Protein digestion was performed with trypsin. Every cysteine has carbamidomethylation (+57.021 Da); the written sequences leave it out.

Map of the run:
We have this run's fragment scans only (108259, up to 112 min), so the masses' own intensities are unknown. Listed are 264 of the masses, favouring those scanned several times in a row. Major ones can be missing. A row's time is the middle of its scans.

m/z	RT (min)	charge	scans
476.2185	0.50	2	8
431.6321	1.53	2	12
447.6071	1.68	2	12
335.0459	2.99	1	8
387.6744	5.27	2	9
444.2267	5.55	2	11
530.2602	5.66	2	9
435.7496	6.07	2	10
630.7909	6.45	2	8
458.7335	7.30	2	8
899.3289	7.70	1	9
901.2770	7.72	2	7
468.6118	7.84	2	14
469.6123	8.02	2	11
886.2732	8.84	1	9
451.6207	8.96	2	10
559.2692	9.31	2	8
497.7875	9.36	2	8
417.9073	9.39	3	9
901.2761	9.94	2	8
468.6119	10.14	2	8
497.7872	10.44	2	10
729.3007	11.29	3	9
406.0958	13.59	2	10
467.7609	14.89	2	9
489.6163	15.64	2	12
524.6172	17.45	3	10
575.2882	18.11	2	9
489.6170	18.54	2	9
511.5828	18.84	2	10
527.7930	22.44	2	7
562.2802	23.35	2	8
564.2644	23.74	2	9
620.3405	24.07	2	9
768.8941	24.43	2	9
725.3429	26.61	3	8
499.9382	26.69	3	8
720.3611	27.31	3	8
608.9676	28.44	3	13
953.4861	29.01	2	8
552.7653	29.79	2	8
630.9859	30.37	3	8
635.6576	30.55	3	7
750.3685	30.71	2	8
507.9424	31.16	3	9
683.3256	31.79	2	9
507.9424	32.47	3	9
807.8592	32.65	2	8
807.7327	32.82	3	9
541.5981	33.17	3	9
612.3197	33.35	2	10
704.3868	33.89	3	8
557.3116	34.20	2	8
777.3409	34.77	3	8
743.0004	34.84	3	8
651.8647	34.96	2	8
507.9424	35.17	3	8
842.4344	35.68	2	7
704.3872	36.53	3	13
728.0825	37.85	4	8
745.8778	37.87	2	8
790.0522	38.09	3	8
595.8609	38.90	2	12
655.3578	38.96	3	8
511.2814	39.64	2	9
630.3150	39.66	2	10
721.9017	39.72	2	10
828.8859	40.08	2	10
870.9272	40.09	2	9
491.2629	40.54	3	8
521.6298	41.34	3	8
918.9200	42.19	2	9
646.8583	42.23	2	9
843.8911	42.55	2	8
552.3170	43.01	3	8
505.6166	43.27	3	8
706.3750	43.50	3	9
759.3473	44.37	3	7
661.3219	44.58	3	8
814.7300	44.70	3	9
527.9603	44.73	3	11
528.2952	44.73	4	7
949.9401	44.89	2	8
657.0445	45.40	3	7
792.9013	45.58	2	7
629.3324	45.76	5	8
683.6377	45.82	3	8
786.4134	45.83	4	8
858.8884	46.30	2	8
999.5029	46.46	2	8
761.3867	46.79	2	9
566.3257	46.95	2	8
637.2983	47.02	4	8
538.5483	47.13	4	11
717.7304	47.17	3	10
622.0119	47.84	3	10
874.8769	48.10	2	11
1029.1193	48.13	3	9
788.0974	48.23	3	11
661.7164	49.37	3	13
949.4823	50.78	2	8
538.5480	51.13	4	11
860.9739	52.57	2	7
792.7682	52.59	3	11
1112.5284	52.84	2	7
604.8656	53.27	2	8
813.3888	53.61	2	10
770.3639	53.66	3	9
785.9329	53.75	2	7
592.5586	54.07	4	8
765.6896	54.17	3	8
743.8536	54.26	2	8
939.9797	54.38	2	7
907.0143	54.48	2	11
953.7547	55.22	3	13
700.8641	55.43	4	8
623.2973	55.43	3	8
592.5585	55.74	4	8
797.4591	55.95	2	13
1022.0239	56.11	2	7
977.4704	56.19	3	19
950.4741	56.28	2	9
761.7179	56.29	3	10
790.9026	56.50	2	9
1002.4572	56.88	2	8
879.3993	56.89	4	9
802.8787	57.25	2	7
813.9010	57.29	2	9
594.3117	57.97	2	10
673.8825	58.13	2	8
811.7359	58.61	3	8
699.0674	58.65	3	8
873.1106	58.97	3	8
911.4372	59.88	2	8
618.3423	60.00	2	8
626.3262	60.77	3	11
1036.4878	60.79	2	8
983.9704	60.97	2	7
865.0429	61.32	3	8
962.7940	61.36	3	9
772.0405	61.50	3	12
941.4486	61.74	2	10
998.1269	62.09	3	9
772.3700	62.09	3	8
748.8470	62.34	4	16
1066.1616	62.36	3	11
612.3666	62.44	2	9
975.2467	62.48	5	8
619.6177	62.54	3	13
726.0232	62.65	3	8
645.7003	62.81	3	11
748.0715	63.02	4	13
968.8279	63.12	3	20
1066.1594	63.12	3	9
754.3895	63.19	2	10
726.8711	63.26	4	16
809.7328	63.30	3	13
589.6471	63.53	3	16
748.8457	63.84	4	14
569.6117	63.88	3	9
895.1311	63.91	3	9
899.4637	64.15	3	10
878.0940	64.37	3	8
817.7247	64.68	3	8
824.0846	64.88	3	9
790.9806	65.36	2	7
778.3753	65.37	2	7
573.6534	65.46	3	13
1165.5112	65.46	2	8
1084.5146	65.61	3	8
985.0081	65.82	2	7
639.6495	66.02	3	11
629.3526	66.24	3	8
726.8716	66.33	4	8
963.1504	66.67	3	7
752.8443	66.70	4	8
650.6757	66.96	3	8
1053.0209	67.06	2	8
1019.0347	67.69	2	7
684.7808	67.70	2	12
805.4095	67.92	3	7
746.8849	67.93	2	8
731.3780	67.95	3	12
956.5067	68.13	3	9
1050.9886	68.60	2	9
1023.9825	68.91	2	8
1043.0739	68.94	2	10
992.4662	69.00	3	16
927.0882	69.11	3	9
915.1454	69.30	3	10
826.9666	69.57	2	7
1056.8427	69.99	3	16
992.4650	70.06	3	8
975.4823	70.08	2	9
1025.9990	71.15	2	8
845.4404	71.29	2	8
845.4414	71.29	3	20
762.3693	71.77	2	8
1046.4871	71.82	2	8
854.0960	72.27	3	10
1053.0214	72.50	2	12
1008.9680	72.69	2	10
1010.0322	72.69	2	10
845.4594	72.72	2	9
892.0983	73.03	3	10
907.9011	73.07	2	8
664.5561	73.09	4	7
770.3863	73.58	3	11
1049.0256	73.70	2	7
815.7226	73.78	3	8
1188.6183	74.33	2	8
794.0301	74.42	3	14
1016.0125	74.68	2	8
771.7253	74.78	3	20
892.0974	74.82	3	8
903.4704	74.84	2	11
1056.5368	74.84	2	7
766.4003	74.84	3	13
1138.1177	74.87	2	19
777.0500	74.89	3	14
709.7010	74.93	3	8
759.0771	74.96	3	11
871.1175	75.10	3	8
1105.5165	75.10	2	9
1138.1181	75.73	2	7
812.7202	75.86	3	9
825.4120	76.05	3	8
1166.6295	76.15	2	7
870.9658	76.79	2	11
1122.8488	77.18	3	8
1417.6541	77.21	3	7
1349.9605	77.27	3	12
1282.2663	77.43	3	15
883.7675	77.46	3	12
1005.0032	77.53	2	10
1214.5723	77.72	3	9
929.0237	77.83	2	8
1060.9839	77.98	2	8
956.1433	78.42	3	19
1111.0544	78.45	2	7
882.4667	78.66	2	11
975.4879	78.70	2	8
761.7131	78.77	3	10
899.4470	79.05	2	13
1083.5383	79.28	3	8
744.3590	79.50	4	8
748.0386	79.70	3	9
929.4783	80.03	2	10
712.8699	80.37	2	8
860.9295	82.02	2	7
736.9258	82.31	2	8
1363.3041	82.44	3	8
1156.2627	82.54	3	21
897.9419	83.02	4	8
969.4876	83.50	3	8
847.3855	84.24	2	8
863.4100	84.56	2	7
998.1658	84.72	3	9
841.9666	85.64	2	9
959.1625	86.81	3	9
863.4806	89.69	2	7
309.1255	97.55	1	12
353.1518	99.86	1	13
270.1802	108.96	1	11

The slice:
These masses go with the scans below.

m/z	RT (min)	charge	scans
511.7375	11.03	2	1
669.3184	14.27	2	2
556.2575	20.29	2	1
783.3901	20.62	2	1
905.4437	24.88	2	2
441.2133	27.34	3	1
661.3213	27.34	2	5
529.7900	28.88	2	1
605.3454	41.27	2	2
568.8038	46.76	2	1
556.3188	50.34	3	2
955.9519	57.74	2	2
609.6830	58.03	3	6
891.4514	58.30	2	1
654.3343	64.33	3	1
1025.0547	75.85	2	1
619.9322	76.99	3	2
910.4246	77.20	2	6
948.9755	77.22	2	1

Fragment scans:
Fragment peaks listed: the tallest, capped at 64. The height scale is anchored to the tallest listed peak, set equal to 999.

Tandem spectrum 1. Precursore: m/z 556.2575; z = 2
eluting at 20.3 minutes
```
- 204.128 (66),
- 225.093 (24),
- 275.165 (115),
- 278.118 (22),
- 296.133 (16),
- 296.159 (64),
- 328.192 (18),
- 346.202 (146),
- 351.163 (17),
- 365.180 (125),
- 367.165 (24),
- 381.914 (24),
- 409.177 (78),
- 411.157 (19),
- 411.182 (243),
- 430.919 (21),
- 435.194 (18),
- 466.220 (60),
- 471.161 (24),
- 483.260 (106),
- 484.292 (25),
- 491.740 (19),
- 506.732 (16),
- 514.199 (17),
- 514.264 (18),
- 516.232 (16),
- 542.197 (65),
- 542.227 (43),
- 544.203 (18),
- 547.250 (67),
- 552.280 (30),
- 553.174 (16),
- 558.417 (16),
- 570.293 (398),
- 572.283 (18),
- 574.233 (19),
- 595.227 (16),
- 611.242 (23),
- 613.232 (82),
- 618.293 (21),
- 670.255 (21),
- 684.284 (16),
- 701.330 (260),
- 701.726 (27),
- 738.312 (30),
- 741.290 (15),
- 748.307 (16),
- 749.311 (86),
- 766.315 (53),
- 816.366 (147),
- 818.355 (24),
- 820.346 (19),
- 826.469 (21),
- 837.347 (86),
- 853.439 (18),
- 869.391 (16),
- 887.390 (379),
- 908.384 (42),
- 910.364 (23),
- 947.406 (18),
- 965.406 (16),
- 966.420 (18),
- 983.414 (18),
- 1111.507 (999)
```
Interpreted peaks: 1111.507 prec | 570.293 y6 | 887.390 y9 | 701.330 y7 | 411.182 b4 | 816.366 y8 | 346.202 y4 | 275.165 y3 | 483.260 y5 | 837.347 b8 | 547.250 prec-H2O++ | 204.128 y2 | 296.159 b3 | 766.315 b7 | 542.227 b5 | 908.384 b9 | 552.280 y6-H2O | 738.312 a7 | 471.161 int(DMSH) | 611.242 b6-H2O | 491.740 y10-H2O++ | 435.194 y9-H2O++ | 328.192 y4-H2O | 947.406 b10-H2O | 351.163 y7++ | 296.133 int(SHA) | 748.307 b7-H2O | 869.391 y9-H2O | 965.406 b10
ID: (-17.03)-QLADMSHAAGK
Conf.: 99%

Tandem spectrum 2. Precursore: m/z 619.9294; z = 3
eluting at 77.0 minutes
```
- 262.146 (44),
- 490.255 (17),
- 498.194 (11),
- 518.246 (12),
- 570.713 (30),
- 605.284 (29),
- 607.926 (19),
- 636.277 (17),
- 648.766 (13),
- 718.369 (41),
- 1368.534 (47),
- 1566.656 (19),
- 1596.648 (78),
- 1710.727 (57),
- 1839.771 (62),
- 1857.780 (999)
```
Interpreted peaks: 1857.780 prec | 1596.648 b14 | 1710.727 y15 | 1368.534 b12 | 262.146 y2 | 718.369 y6 | 605.284 y5 | 1566.656 y13 | 490.255 y4
ID: FGSTFFNVSDLDLDSR with a calcium ion in place of two protons (+37.947 Da); the site is not settled
Conf.: 40%

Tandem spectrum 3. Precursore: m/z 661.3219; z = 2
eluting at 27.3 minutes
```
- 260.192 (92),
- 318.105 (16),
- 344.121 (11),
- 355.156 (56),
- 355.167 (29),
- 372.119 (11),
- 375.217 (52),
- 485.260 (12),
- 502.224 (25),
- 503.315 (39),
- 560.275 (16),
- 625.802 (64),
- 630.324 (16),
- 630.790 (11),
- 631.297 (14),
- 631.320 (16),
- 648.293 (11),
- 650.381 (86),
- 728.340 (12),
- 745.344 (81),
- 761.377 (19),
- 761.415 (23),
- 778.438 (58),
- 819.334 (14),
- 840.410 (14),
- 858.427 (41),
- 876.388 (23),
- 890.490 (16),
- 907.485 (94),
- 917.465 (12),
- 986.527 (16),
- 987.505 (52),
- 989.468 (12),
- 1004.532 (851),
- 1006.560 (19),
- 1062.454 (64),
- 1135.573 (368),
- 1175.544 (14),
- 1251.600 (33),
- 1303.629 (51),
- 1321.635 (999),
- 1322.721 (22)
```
Interpreted peaks: 1321.635 prec | 1004.532 y8 | 1135.573 y9 | 907.485 y7 | 260.192 y2 | 650.381 y5 | 745.344 int(PEQFKD) | 625.802 y10++ | 1062.454 b9 | 778.438 y6 | 355.156 int(PEQ) | 375.217 y3 | 987.505 y8-NH3 | 503.315 y4 | 502.224 int(PEQF) | 761.415 y6-NH3 | 318.105 b3 | 986.527 y8-H2O | 630.324 int(PEQFK) | 1175.544 b10 | 819.334 b7
ID: ADMPEQFKDLK
Conf.: 99%

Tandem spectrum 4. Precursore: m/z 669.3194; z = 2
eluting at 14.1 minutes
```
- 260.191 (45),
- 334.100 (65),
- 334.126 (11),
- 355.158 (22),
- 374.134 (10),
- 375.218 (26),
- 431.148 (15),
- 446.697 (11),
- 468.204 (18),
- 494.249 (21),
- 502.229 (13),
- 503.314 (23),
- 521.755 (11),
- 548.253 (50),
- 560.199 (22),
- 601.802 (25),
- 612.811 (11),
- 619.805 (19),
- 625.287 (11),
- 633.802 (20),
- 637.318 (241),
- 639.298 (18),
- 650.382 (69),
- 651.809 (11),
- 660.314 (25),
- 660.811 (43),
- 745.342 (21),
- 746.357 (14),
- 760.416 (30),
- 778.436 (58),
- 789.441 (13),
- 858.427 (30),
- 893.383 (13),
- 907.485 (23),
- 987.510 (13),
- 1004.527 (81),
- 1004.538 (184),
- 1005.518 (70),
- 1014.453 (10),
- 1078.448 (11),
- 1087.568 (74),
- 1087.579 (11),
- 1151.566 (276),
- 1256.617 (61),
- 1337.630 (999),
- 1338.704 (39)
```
Against scan 3, the neutral mass is about 15.99 Da heavier. Recurring here: that scan's y2, y3, y4, y5, y6, y7 and y8. Moved by the same mass, divided by the ion's charge: that scan's b3 to 334.100, b9 to 1078.448, y9 to 1151.566, y10++ to 633.802.
Interpreted peaks: 1337.630 prec | 1151.566 y9 | 637.318 prec-CH4SO++ | 1004.538 y8 | 1087.568 y9-CH4SO | 650.382 y5 | 334.100 b3 | 778.436 y6 | 260.191 y2 | 660.811 prec-NH3++ | 375.218 y3 | 601.802 y10-CH4SO++ | 660.314 prec-H2O++ | 907.485 y7 | 503.314 y4 | 355.158 int(PEQ) | 560.199 b5 | 745.342 int(PEQFKD) | 494.249 y8-NH3++ | 633.802 y10++ | 987.510 y8-NH3 | 502.229 int(PEQF) | 625.287 y10-NH3++ | 1078.448 b9 | 374.134 int(M(+15.99)PE) | 1014.453 b9-CH4SO
ID: ADM(+15.99)PEQFKDLK
Conf.: 99%

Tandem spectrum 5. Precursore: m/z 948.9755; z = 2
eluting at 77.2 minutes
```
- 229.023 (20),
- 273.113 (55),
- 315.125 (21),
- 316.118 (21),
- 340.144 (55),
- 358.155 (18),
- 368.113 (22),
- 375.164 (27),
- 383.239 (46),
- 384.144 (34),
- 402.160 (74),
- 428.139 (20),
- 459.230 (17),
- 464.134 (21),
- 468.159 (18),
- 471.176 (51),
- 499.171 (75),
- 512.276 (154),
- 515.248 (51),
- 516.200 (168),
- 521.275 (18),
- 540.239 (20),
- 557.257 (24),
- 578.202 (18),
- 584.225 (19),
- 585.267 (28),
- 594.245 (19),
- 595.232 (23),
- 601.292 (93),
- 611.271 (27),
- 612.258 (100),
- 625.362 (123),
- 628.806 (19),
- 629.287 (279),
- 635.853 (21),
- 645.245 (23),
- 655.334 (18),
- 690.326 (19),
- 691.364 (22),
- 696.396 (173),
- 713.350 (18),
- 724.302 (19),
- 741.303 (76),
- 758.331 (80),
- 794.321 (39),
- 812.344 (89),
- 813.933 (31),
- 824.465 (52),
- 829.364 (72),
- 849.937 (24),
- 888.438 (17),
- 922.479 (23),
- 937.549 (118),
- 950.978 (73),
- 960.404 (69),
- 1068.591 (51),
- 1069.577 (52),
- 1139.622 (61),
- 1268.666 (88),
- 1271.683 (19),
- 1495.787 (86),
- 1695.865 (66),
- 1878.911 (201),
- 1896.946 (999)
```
Interpreted peaks: 1896.946 prec | 629.287 b6 | 696.396 y6 | 516.200 b5 | 512.276 y4 | 625.362 y5 | 937.549 y8 | 612.258 b6-NH3 | 601.292 a6 | 812.344 b8-NH3 | 1268.666 y11 | 1495.787 y13 | 758.331 b7 | 741.303 b7-NH3 | 499.171 b5-NH3 | 402.160 b4 | 829.364 b8 | 960.404 b9 | 1695.865 y15 | 1139.622 y10 | 824.465 y7 | 1068.591 y9 | 383.239 y3 | 384.144 b4-H2O | 611.271 b6-H2O
ID: NSAENIEAMLQAIEHVK
Conf.: 99%

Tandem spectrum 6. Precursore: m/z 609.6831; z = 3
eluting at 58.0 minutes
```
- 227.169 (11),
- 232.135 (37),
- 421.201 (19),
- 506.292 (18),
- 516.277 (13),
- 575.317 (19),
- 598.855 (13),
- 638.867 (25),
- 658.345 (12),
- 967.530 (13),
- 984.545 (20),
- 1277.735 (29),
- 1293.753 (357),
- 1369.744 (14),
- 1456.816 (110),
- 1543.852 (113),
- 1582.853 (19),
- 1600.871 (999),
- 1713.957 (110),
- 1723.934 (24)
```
Interpreted peaks: 1600.871 y15 | 1293.753 y12 | 1543.852 y14 | 1713.957 y16 | 1456.816 y13 | 232.135 y2 | 638.867 y12-NH3++ | 984.545 y9 | 1582.853 y15-H2O | 598.855 y11++ | 967.530 y9-NH3 | 516.277 b5-H2O | 658.345 y6
ID: LIGSYPVIGIRPTIDGR
Conf.: 99%

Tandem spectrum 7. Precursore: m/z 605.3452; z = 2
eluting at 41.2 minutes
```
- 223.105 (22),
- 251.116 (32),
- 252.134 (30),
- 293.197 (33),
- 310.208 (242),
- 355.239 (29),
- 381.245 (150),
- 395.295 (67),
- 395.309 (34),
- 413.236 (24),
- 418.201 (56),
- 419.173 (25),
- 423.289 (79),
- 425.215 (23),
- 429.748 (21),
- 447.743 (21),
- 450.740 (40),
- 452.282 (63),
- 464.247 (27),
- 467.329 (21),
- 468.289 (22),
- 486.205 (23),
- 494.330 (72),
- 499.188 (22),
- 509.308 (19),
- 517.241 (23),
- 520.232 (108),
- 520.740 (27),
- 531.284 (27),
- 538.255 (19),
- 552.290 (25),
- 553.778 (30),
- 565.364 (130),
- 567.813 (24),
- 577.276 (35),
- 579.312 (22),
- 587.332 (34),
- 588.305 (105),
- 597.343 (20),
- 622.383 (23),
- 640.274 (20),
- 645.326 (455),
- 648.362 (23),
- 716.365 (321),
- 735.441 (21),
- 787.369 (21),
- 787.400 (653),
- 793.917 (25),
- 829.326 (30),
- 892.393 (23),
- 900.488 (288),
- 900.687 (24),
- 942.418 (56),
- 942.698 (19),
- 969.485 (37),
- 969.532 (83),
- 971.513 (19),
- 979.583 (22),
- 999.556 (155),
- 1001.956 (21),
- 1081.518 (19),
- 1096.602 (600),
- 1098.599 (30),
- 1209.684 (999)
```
Interpreted peaks: 1209.684 prec | 787.400 y9 | 1096.602 y12 | 645.326 y7 | 716.365 y8 | 900.488 y10 | 310.208 b3 | 999.556 y11 | 381.245 int(PVIA) | 565.364 b6 | 588.305 y6 | 423.289 b4 | 494.330 b5 | 452.282 int(PVIAA) | 418.201 y4 | 450.740 y10++ | 531.284 y5 | 622.383 b7
ID: IPVIAAGGIADGR
Conf.: 99%

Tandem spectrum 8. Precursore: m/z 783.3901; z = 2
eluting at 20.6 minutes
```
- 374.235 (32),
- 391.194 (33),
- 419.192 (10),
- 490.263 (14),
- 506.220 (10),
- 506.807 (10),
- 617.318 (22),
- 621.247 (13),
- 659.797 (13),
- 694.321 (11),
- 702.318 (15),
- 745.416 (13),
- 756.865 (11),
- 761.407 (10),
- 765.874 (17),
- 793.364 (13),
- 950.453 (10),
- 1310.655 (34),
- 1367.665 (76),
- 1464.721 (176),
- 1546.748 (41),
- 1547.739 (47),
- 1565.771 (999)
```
Interpreted peaks: 1565.771 prec | 1464.721 y14 | 1367.665 y13 | 1310.655 y12 | 391.194 a4 | 374.235 y3 | 617.318 y6 | 621.247 b6 | 745.416 y7 | 506.220 b5 | 419.192 b4
ID: TPGYSDSLKGADNLK
Conf.: 99%

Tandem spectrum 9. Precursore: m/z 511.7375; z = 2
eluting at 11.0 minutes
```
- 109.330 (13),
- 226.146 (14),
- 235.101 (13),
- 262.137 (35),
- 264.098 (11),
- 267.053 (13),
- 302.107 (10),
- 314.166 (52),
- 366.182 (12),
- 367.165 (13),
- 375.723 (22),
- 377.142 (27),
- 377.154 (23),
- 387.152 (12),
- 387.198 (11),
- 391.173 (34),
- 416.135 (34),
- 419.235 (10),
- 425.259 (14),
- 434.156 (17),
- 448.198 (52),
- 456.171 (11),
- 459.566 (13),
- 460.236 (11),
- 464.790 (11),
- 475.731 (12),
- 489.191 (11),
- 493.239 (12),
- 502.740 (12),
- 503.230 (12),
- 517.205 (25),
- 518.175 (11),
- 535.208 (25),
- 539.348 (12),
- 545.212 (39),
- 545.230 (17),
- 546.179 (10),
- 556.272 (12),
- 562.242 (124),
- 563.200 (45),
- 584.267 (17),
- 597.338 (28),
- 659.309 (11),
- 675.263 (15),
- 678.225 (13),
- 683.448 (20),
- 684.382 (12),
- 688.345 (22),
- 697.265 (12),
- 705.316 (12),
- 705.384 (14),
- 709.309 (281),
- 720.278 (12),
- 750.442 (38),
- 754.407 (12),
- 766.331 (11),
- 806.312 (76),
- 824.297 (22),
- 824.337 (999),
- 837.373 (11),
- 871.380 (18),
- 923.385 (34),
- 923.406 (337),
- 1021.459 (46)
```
Interpreted peaks: 824.337 y7 | 923.406 y8 | 709.309 y6 | 562.242 y5 | 448.198 y4 | 314.166 b3 | 545.212 y5-NH3 | 262.137 y2 | 416.135 int(NGED) | 391.173 y3 | 377.142 int(DFN) | 502.740 prec-H2O++ | 503.230 prec-NH3++
ID: VVDFNGEDK
Conf.: 99%

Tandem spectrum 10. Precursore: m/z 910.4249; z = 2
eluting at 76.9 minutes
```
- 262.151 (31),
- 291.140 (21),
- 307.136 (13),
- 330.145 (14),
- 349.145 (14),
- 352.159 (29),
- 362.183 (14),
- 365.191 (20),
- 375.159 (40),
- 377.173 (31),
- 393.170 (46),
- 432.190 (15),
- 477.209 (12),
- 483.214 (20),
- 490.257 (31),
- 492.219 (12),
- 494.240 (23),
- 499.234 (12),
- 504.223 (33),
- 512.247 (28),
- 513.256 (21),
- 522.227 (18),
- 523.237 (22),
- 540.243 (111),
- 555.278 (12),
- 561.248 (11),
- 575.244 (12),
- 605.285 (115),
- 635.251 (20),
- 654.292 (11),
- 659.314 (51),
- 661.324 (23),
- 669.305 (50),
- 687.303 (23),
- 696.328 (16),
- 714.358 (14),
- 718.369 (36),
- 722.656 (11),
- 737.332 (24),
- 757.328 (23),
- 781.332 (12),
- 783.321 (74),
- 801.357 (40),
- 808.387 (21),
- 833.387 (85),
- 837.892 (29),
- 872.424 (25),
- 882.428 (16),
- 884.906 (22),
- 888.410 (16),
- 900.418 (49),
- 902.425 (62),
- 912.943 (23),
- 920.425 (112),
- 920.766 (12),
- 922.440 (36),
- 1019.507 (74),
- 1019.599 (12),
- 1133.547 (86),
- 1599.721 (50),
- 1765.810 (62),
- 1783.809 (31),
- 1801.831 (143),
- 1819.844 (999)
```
Interpreted peaks: 1819.844 prec | 605.285 y5 | 920.425 y8 | 540.243 b5 | 1133.547 y10 | 833.387 y7 | 1019.507 y9 | 902.425 y8-H2O | 659.314 a6 | 669.305 b6-H2O | 900.418 b8 | 393.170 b4 | 375.159 b4-H2O | 801.357 b7 | 718.369 y6 | 262.151 y2 | 490.257 y4 | 377.173 y3 | 512.247 a5 | 872.424 a8 | 687.303 b6 | 808.387 y14++ | 522.227 b5-H2O | 882.428 b8-H2O
ID: FGSTFFNVSDLDLDSR
Conf.: 99%

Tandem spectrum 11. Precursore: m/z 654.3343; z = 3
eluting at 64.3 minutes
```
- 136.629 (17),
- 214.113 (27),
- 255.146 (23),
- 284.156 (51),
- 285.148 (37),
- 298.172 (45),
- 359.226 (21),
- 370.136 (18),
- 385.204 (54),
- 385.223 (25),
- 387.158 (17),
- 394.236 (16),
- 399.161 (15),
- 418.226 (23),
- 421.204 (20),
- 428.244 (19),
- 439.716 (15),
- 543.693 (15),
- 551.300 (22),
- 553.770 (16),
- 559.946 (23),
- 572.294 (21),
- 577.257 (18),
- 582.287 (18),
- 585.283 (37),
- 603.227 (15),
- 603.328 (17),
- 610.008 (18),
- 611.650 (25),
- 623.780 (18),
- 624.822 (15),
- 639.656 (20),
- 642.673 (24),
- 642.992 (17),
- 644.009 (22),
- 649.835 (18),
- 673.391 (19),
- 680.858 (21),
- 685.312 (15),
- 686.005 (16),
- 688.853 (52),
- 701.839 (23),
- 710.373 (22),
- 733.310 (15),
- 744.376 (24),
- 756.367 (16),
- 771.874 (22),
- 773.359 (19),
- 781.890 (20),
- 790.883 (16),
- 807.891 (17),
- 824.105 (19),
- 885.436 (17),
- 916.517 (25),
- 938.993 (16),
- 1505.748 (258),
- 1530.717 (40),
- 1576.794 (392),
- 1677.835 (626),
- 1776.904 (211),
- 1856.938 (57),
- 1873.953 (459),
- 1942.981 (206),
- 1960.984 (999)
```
Interpreted peaks: 1960.984 prec | 1677.835 y14 | 1873.953 y16 | 1576.794 y13 | 1505.748 y12 | 1776.904 y15 | 1856.938 y16-NH3 | 385.204 b4 | 688.853 y11++ | 284.156 b3 | 298.172 int(PVT) | 585.283 b6 | 385.223 y6-NH3++ | 744.376 y12-H2O++ | 559.946 y14+++ | 551.300 y9++ | 673.391 y5 | 624.822 y10++
ID: SPVTAEQFADEIREQLK
Conf.: 99%

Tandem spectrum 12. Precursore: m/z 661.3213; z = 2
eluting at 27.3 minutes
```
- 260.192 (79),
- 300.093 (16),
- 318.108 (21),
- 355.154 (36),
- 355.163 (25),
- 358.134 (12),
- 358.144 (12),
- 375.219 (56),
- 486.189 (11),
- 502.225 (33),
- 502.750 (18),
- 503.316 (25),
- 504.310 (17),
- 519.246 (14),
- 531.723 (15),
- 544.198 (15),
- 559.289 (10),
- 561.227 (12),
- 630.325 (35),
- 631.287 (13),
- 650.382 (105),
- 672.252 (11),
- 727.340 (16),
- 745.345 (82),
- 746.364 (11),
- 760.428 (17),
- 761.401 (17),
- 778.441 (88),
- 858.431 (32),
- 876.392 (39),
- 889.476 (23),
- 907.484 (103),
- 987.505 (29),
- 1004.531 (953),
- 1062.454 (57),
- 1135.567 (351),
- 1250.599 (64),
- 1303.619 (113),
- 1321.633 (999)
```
The same precursor as scan 3 and at about the same time. Shared peaks include scan 3's y2, y3, y4, y5, y6, y7, y8 and y9.
Interpreted peaks: 1321.633 prec | 1004.531 y8 | 1135.567 y9 | 650.382 y5 | 907.484 y7 | 778.441 y6 | 745.345 int(PEQFKD) | 260.192 y2 | 1250.599 y10 | 1062.454 b9 | 375.219 y3 | 502.225 int(PEQF) | 987.505 y8-NH3 | 503.316 y4 | 889.476 y7-H2O | 318.108 b3 | 760.428 y6-H2O | 761.401 y6-NH3 | 300.093 b3-H2O | 531.723 b9++ | 544.198 b5 | 672.252 b6 | 559.289 y9-H2O++
ID: ADMPEQFKDLK
Conf.: 99%

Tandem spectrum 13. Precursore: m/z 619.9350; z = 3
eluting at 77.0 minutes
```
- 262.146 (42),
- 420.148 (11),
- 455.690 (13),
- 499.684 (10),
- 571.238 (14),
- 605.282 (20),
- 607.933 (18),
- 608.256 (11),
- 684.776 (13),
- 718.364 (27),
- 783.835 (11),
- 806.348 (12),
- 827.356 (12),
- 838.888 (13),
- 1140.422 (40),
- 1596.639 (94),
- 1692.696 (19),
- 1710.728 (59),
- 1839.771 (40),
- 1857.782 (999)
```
Interpreted peaks: 1857.782 prec | 1596.639 b14 | 1710.728 y15 | 262.146 y2 | 1140.422 b10 | 718.364 y6 | 605.282 y5 | 1692.696 y15-H2O | 827.356 y14++ | 783.835 y13++
ID: FGSTFFNVSDLDLDSR and a potassium ion in place of a proton (+37.956 Da), position not fixed by the fragments
Conf.: 40%

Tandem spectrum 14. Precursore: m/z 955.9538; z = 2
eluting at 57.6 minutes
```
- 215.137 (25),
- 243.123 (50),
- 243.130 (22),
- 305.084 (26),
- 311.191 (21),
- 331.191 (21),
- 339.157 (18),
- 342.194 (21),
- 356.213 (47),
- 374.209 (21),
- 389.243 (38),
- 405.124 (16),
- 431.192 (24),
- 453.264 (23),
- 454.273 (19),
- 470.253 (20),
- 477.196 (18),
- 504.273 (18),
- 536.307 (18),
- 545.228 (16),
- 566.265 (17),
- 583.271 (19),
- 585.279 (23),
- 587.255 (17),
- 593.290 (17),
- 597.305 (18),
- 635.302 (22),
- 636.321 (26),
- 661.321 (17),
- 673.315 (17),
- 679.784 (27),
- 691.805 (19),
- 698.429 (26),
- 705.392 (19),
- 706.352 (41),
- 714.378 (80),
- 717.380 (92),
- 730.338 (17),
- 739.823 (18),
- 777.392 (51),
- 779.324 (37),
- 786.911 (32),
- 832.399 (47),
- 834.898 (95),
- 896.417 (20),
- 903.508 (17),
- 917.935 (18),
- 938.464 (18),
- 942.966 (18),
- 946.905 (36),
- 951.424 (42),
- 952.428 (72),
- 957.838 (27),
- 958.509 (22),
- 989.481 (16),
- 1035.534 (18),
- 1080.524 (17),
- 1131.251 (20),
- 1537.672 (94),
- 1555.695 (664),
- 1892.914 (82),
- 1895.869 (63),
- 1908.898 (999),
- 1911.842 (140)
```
Interpreted peaks: 1555.695 y14 | 834.898 y15++ | 1537.672 y14-H2O | 717.380 b6 | 777.392 y7 | 356.213 b3 | 832.399 b7 | 706.352 y6 | 389.243 y3 | 215.137 a2 | 453.264 b4 | 243.130 b2 | 635.302 y5 | 504.273 y4 | 477.196 int(PTYD) | 536.307 b5-H2O
ID: LEIPTYDSNTAAMDTIR
Conf.: 99%

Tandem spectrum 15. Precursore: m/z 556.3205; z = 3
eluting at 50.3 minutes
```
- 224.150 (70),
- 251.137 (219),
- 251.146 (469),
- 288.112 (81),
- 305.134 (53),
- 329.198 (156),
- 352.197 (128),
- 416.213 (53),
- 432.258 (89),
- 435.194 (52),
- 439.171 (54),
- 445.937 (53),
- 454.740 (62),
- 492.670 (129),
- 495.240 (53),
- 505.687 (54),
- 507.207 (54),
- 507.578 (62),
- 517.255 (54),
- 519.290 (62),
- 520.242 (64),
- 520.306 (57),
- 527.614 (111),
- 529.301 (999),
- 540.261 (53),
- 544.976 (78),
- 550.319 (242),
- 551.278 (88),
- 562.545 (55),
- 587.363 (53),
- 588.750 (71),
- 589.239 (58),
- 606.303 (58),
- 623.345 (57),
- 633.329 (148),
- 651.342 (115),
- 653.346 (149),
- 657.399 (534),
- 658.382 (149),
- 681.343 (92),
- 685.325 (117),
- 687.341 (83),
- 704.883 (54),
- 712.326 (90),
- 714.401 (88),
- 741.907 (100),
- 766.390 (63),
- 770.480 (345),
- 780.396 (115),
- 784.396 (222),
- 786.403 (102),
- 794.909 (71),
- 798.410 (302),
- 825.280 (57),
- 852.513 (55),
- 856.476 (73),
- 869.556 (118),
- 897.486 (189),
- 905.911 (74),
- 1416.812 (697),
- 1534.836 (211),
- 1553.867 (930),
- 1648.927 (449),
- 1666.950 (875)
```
Interpreted peaks: 529.301 y5 | 1553.867 y14 | 1666.950 prec | 1416.812 y13 | 657.399 y6 | 251.146 b2 | 770.480 y7 | 798.410 b7 | 550.319 prec-H2O+++ | 897.486 b8 | 329.198 y6++ | 658.382 y12++ | 633.329 b6-H2O | 352.197 b3 | 869.556 y8 | 651.342 b6 | 780.396 b7-H2O | 432.258 y4 | 520.242 b5-H2O | 623.345 a6 | 852.513 y8-NH3
ID: LHTADLFVIKPSGLR
Conf.: 99%

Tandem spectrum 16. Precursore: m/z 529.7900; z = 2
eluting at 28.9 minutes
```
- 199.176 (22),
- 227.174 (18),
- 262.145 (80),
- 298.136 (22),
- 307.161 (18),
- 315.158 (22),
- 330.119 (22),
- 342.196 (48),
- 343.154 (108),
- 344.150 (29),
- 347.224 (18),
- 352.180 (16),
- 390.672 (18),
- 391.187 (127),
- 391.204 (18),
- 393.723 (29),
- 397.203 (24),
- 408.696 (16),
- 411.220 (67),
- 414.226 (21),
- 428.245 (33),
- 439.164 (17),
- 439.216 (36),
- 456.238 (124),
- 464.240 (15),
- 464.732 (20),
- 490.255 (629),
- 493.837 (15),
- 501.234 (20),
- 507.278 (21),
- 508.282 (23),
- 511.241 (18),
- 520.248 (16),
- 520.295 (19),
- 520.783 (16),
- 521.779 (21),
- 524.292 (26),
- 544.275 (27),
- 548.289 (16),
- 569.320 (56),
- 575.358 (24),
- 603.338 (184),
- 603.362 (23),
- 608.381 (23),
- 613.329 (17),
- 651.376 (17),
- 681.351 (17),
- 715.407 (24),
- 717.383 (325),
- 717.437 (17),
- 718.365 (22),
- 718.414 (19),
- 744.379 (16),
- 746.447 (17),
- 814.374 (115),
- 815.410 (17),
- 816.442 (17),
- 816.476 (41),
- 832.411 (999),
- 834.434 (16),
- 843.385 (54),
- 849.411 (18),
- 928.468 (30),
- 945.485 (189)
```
Interpreted peaks: 832.411 y7 | 490.255 y4 | 717.383 y6 | 945.485 y8 | 603.338 y5 | 391.187 y3 | 456.238 b4 | 343.154 int(IDN) | 262.145 y2 | 569.320 b5 | 342.196 b3 | 439.216 b4-NH3 | 428.245 a4 | 928.468 y8-NH3 | 199.176 a2 | 464.732 y8-NH3++ | 227.174 b2 | 520.783 prec-H2O++ | 464.240 y8-H2O++
ID: LIDNIVESR
Conf.: 99%

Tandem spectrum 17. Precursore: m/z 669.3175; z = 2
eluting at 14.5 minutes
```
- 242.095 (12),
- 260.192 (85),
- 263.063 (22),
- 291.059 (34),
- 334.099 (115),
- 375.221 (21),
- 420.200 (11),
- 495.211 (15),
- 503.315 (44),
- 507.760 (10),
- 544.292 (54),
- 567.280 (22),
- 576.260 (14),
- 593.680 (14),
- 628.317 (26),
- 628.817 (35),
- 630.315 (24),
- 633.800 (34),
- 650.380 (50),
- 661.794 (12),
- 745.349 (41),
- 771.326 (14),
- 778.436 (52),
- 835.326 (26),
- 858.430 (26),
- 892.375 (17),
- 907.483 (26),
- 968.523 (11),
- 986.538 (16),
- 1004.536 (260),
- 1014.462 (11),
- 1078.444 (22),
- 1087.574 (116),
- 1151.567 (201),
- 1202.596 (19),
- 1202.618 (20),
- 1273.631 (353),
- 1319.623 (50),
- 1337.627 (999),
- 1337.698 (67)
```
The same precursor as scan 4 and at about the same time. Shared peaks include that scan's y3, y4, y5, y6, y7, y8, y9 and y10++.
Interpreted peaks: 1337.627 prec | 1004.536 y8 | 1151.567 y9 | 1087.574 y9-CH4SO | 334.099 b3 | 260.192 y2 | 778.436 y6 | 650.380 y5 | 503.315 y4 | 745.349 int(PEQFKD) | 633.800 y10++ | 907.483 y7 | 835.326 b7 | 567.280 y9-H2O++ | 1078.444 b9 | 375.221 y3 | 1202.596 y10-CH4SO | 986.538 y8-H2O | 771.326 b7-CH4SO
ID: ADM(+15.99)PEQFKDLK
Conf.: 99%

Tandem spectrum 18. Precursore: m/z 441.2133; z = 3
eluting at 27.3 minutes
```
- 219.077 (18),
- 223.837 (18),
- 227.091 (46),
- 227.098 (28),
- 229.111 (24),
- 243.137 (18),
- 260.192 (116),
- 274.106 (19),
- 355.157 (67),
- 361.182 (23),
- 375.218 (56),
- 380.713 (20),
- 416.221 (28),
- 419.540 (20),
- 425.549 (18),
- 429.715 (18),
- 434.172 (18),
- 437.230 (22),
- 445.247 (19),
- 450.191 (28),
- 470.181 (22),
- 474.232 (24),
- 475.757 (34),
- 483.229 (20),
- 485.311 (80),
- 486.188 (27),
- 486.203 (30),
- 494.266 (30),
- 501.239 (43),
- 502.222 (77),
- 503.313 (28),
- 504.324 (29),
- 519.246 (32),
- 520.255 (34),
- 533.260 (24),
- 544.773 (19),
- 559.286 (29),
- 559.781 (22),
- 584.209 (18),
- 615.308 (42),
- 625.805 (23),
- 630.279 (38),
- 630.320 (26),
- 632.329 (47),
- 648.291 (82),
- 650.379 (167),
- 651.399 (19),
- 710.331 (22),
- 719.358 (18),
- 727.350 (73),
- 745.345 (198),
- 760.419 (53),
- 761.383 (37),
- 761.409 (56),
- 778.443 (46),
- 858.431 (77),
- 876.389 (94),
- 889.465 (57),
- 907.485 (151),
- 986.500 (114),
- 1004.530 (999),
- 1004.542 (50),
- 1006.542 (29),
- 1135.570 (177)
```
The same neutral mass as scan 12, at another charge and at about the same time. Shared peaks include that scan's y2, y3, y4, y5, y6, y7, y8 and y9.
Interpreted peaks: 745.345 int(PEQFKD) | 1135.570 y9 | 650.379 y5 | 907.485 y7 | 260.192 y2 | 485.311 y4-H2O | 502.222 int(PEQF) | 355.157 int(PEQ) | 889.465 y7-H2O | 761.409 y6-NH3 | 375.218 y3 | 760.419 y6-H2O | 1004.542 y8 | 778.443 y6 | 494.266 y8-NH3++ | 559.286 y9-H2O++ | 503.313 y4 | 630.320 int(PEQFK) | 625.805 y10++ | 559.781 y9-NH3++ | 380.713 y6-H2O++ | 445.247 y7-H2O++
ID: ADMPEQFKDLK
Conf.: 99%

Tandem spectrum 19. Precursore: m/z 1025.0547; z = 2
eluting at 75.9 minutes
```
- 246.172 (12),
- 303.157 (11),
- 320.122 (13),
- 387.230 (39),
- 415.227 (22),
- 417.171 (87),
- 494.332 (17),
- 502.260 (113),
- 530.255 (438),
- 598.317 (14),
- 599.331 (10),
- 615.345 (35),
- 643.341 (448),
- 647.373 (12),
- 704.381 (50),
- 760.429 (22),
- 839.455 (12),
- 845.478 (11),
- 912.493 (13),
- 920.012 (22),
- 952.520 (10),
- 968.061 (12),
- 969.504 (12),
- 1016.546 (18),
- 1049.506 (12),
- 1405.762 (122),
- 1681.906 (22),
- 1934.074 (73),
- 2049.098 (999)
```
Interpreted peaks: 2049.098 prec | 643.341 b6 | 530.255 b5 | 502.260 a5 | 417.171 b4 | 1934.074 y19 | 615.345 a6 | 760.429 y15++ | 1016.546 prec-NH3++ | 839.455 b8 | 969.504 y9 | 845.478 y17++
ID: DPFGLIPVALGHEGTGEIVK
Conf.: 90%

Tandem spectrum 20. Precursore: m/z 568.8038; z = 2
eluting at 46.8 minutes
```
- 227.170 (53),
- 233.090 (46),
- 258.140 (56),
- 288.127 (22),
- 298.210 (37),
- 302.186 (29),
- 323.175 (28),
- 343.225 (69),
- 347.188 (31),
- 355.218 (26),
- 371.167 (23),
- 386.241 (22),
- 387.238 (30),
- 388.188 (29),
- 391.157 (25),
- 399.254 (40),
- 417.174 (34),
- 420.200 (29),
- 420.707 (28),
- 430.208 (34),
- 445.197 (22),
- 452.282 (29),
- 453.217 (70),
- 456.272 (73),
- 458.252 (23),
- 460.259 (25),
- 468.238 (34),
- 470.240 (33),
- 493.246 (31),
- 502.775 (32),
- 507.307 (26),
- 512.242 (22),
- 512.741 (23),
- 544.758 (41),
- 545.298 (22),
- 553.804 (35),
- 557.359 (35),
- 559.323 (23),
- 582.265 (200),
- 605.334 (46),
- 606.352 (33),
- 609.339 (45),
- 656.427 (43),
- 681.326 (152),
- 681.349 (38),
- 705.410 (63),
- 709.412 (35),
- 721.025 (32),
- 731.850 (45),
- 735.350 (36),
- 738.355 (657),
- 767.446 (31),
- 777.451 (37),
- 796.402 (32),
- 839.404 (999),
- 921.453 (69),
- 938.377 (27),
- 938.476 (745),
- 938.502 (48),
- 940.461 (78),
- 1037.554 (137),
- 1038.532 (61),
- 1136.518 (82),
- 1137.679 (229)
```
Interpreted peaks: 839.404 y7 | 938.476 y8 | 738.355 y6 | 582.265 y4 | 1037.554 y9 | 456.272 b5 | 453.217 y3 | 921.453 y8-NH3 | 399.254 b4 | 681.349 y5 | 298.210 b3 | 420.200 y7++
ID: VVVTGVEMFR
Conf.: 99%

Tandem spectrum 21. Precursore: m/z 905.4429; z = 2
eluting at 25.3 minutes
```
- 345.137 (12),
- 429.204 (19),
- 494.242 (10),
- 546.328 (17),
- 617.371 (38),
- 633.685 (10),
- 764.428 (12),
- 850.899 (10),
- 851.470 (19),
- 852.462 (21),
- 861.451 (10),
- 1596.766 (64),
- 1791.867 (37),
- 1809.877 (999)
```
Interpreted peaks: 1809.877 prec | 1596.766 y14 | 617.371 y6 | 851.470 y8 | 429.204 b4 | 546.328 y5 | 764.428 y7
ID: NVNTECQLSFAAATRK
Conf.: 90%

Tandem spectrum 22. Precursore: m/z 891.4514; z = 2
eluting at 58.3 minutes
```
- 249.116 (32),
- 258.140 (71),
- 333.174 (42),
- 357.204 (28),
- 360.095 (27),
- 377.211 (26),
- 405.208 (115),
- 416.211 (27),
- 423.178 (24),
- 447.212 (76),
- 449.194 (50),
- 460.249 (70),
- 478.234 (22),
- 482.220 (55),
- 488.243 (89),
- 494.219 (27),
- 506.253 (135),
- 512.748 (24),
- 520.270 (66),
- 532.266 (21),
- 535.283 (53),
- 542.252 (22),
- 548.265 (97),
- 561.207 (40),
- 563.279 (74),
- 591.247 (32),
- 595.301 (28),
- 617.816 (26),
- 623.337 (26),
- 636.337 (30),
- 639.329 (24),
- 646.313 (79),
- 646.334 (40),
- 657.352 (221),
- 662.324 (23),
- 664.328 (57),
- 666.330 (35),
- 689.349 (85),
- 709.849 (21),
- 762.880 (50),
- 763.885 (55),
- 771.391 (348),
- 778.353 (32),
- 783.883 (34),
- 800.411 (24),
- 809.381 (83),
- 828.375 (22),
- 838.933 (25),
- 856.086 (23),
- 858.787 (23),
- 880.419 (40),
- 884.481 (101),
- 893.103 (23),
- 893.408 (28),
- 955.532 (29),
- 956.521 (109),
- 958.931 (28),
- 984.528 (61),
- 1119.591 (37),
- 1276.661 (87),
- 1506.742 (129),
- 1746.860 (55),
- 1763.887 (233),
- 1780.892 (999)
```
Interpreted peaks: 771.391 y7 | 657.352 y6 | 506.253 b5 | 1506.742 b15 | 405.208 b4 | 884.481 y8 | 488.243 b5-H2O | 1276.661 y12 | 689.349 y13++ | 809.381 b8-H2O | 646.313 b7-H2O | 447.212 y4 | 563.279 b6 | 258.140 b3 | 664.328 b7 | 535.283 a6 | 762.880 y14++ | 333.174 y3 | 880.419 b9-H2O | 955.532 y9 | 639.329 y6-H2O
ID: TGVFTGTYAINPLNGEK
Conf.: 99%

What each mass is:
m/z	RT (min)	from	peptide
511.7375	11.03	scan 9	VVDFNGEDK
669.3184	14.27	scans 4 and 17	ADM(+15.99)PEQFKDLK
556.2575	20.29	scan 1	(-17.03)-QLADMSHAAGK
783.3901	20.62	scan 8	TPGYSDSLKGADNLK
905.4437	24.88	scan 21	NVNTECQLSFAAATRK
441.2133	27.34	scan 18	ADMPEQFKDLK
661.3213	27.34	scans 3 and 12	ADMPEQFKDLK
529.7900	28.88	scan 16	LIDNIVESR
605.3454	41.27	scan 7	IPVIAAGGIADGR
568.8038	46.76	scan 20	VVVTGVEMFR
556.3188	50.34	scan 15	LHTADLFVIKPSGLR
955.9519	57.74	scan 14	LEIPTYDSNTAAMDTIR
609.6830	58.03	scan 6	LIGSYPVIGIRPTIDGR
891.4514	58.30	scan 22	TGVFTGTYAINPLNGEK
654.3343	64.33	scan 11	SPVTAEQFADEIREQLK
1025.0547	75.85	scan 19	DPFGLIPVALGHEGTGEIVK
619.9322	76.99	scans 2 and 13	FGSTFFNVSDLDLDSR with a potassium ion in place of a proton (+37.956 Da) (unlocalised) (only a guess)
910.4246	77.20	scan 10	FGSTFFNVSDLDLDSR
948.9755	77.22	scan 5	NSAENIEAMLQAIEHVK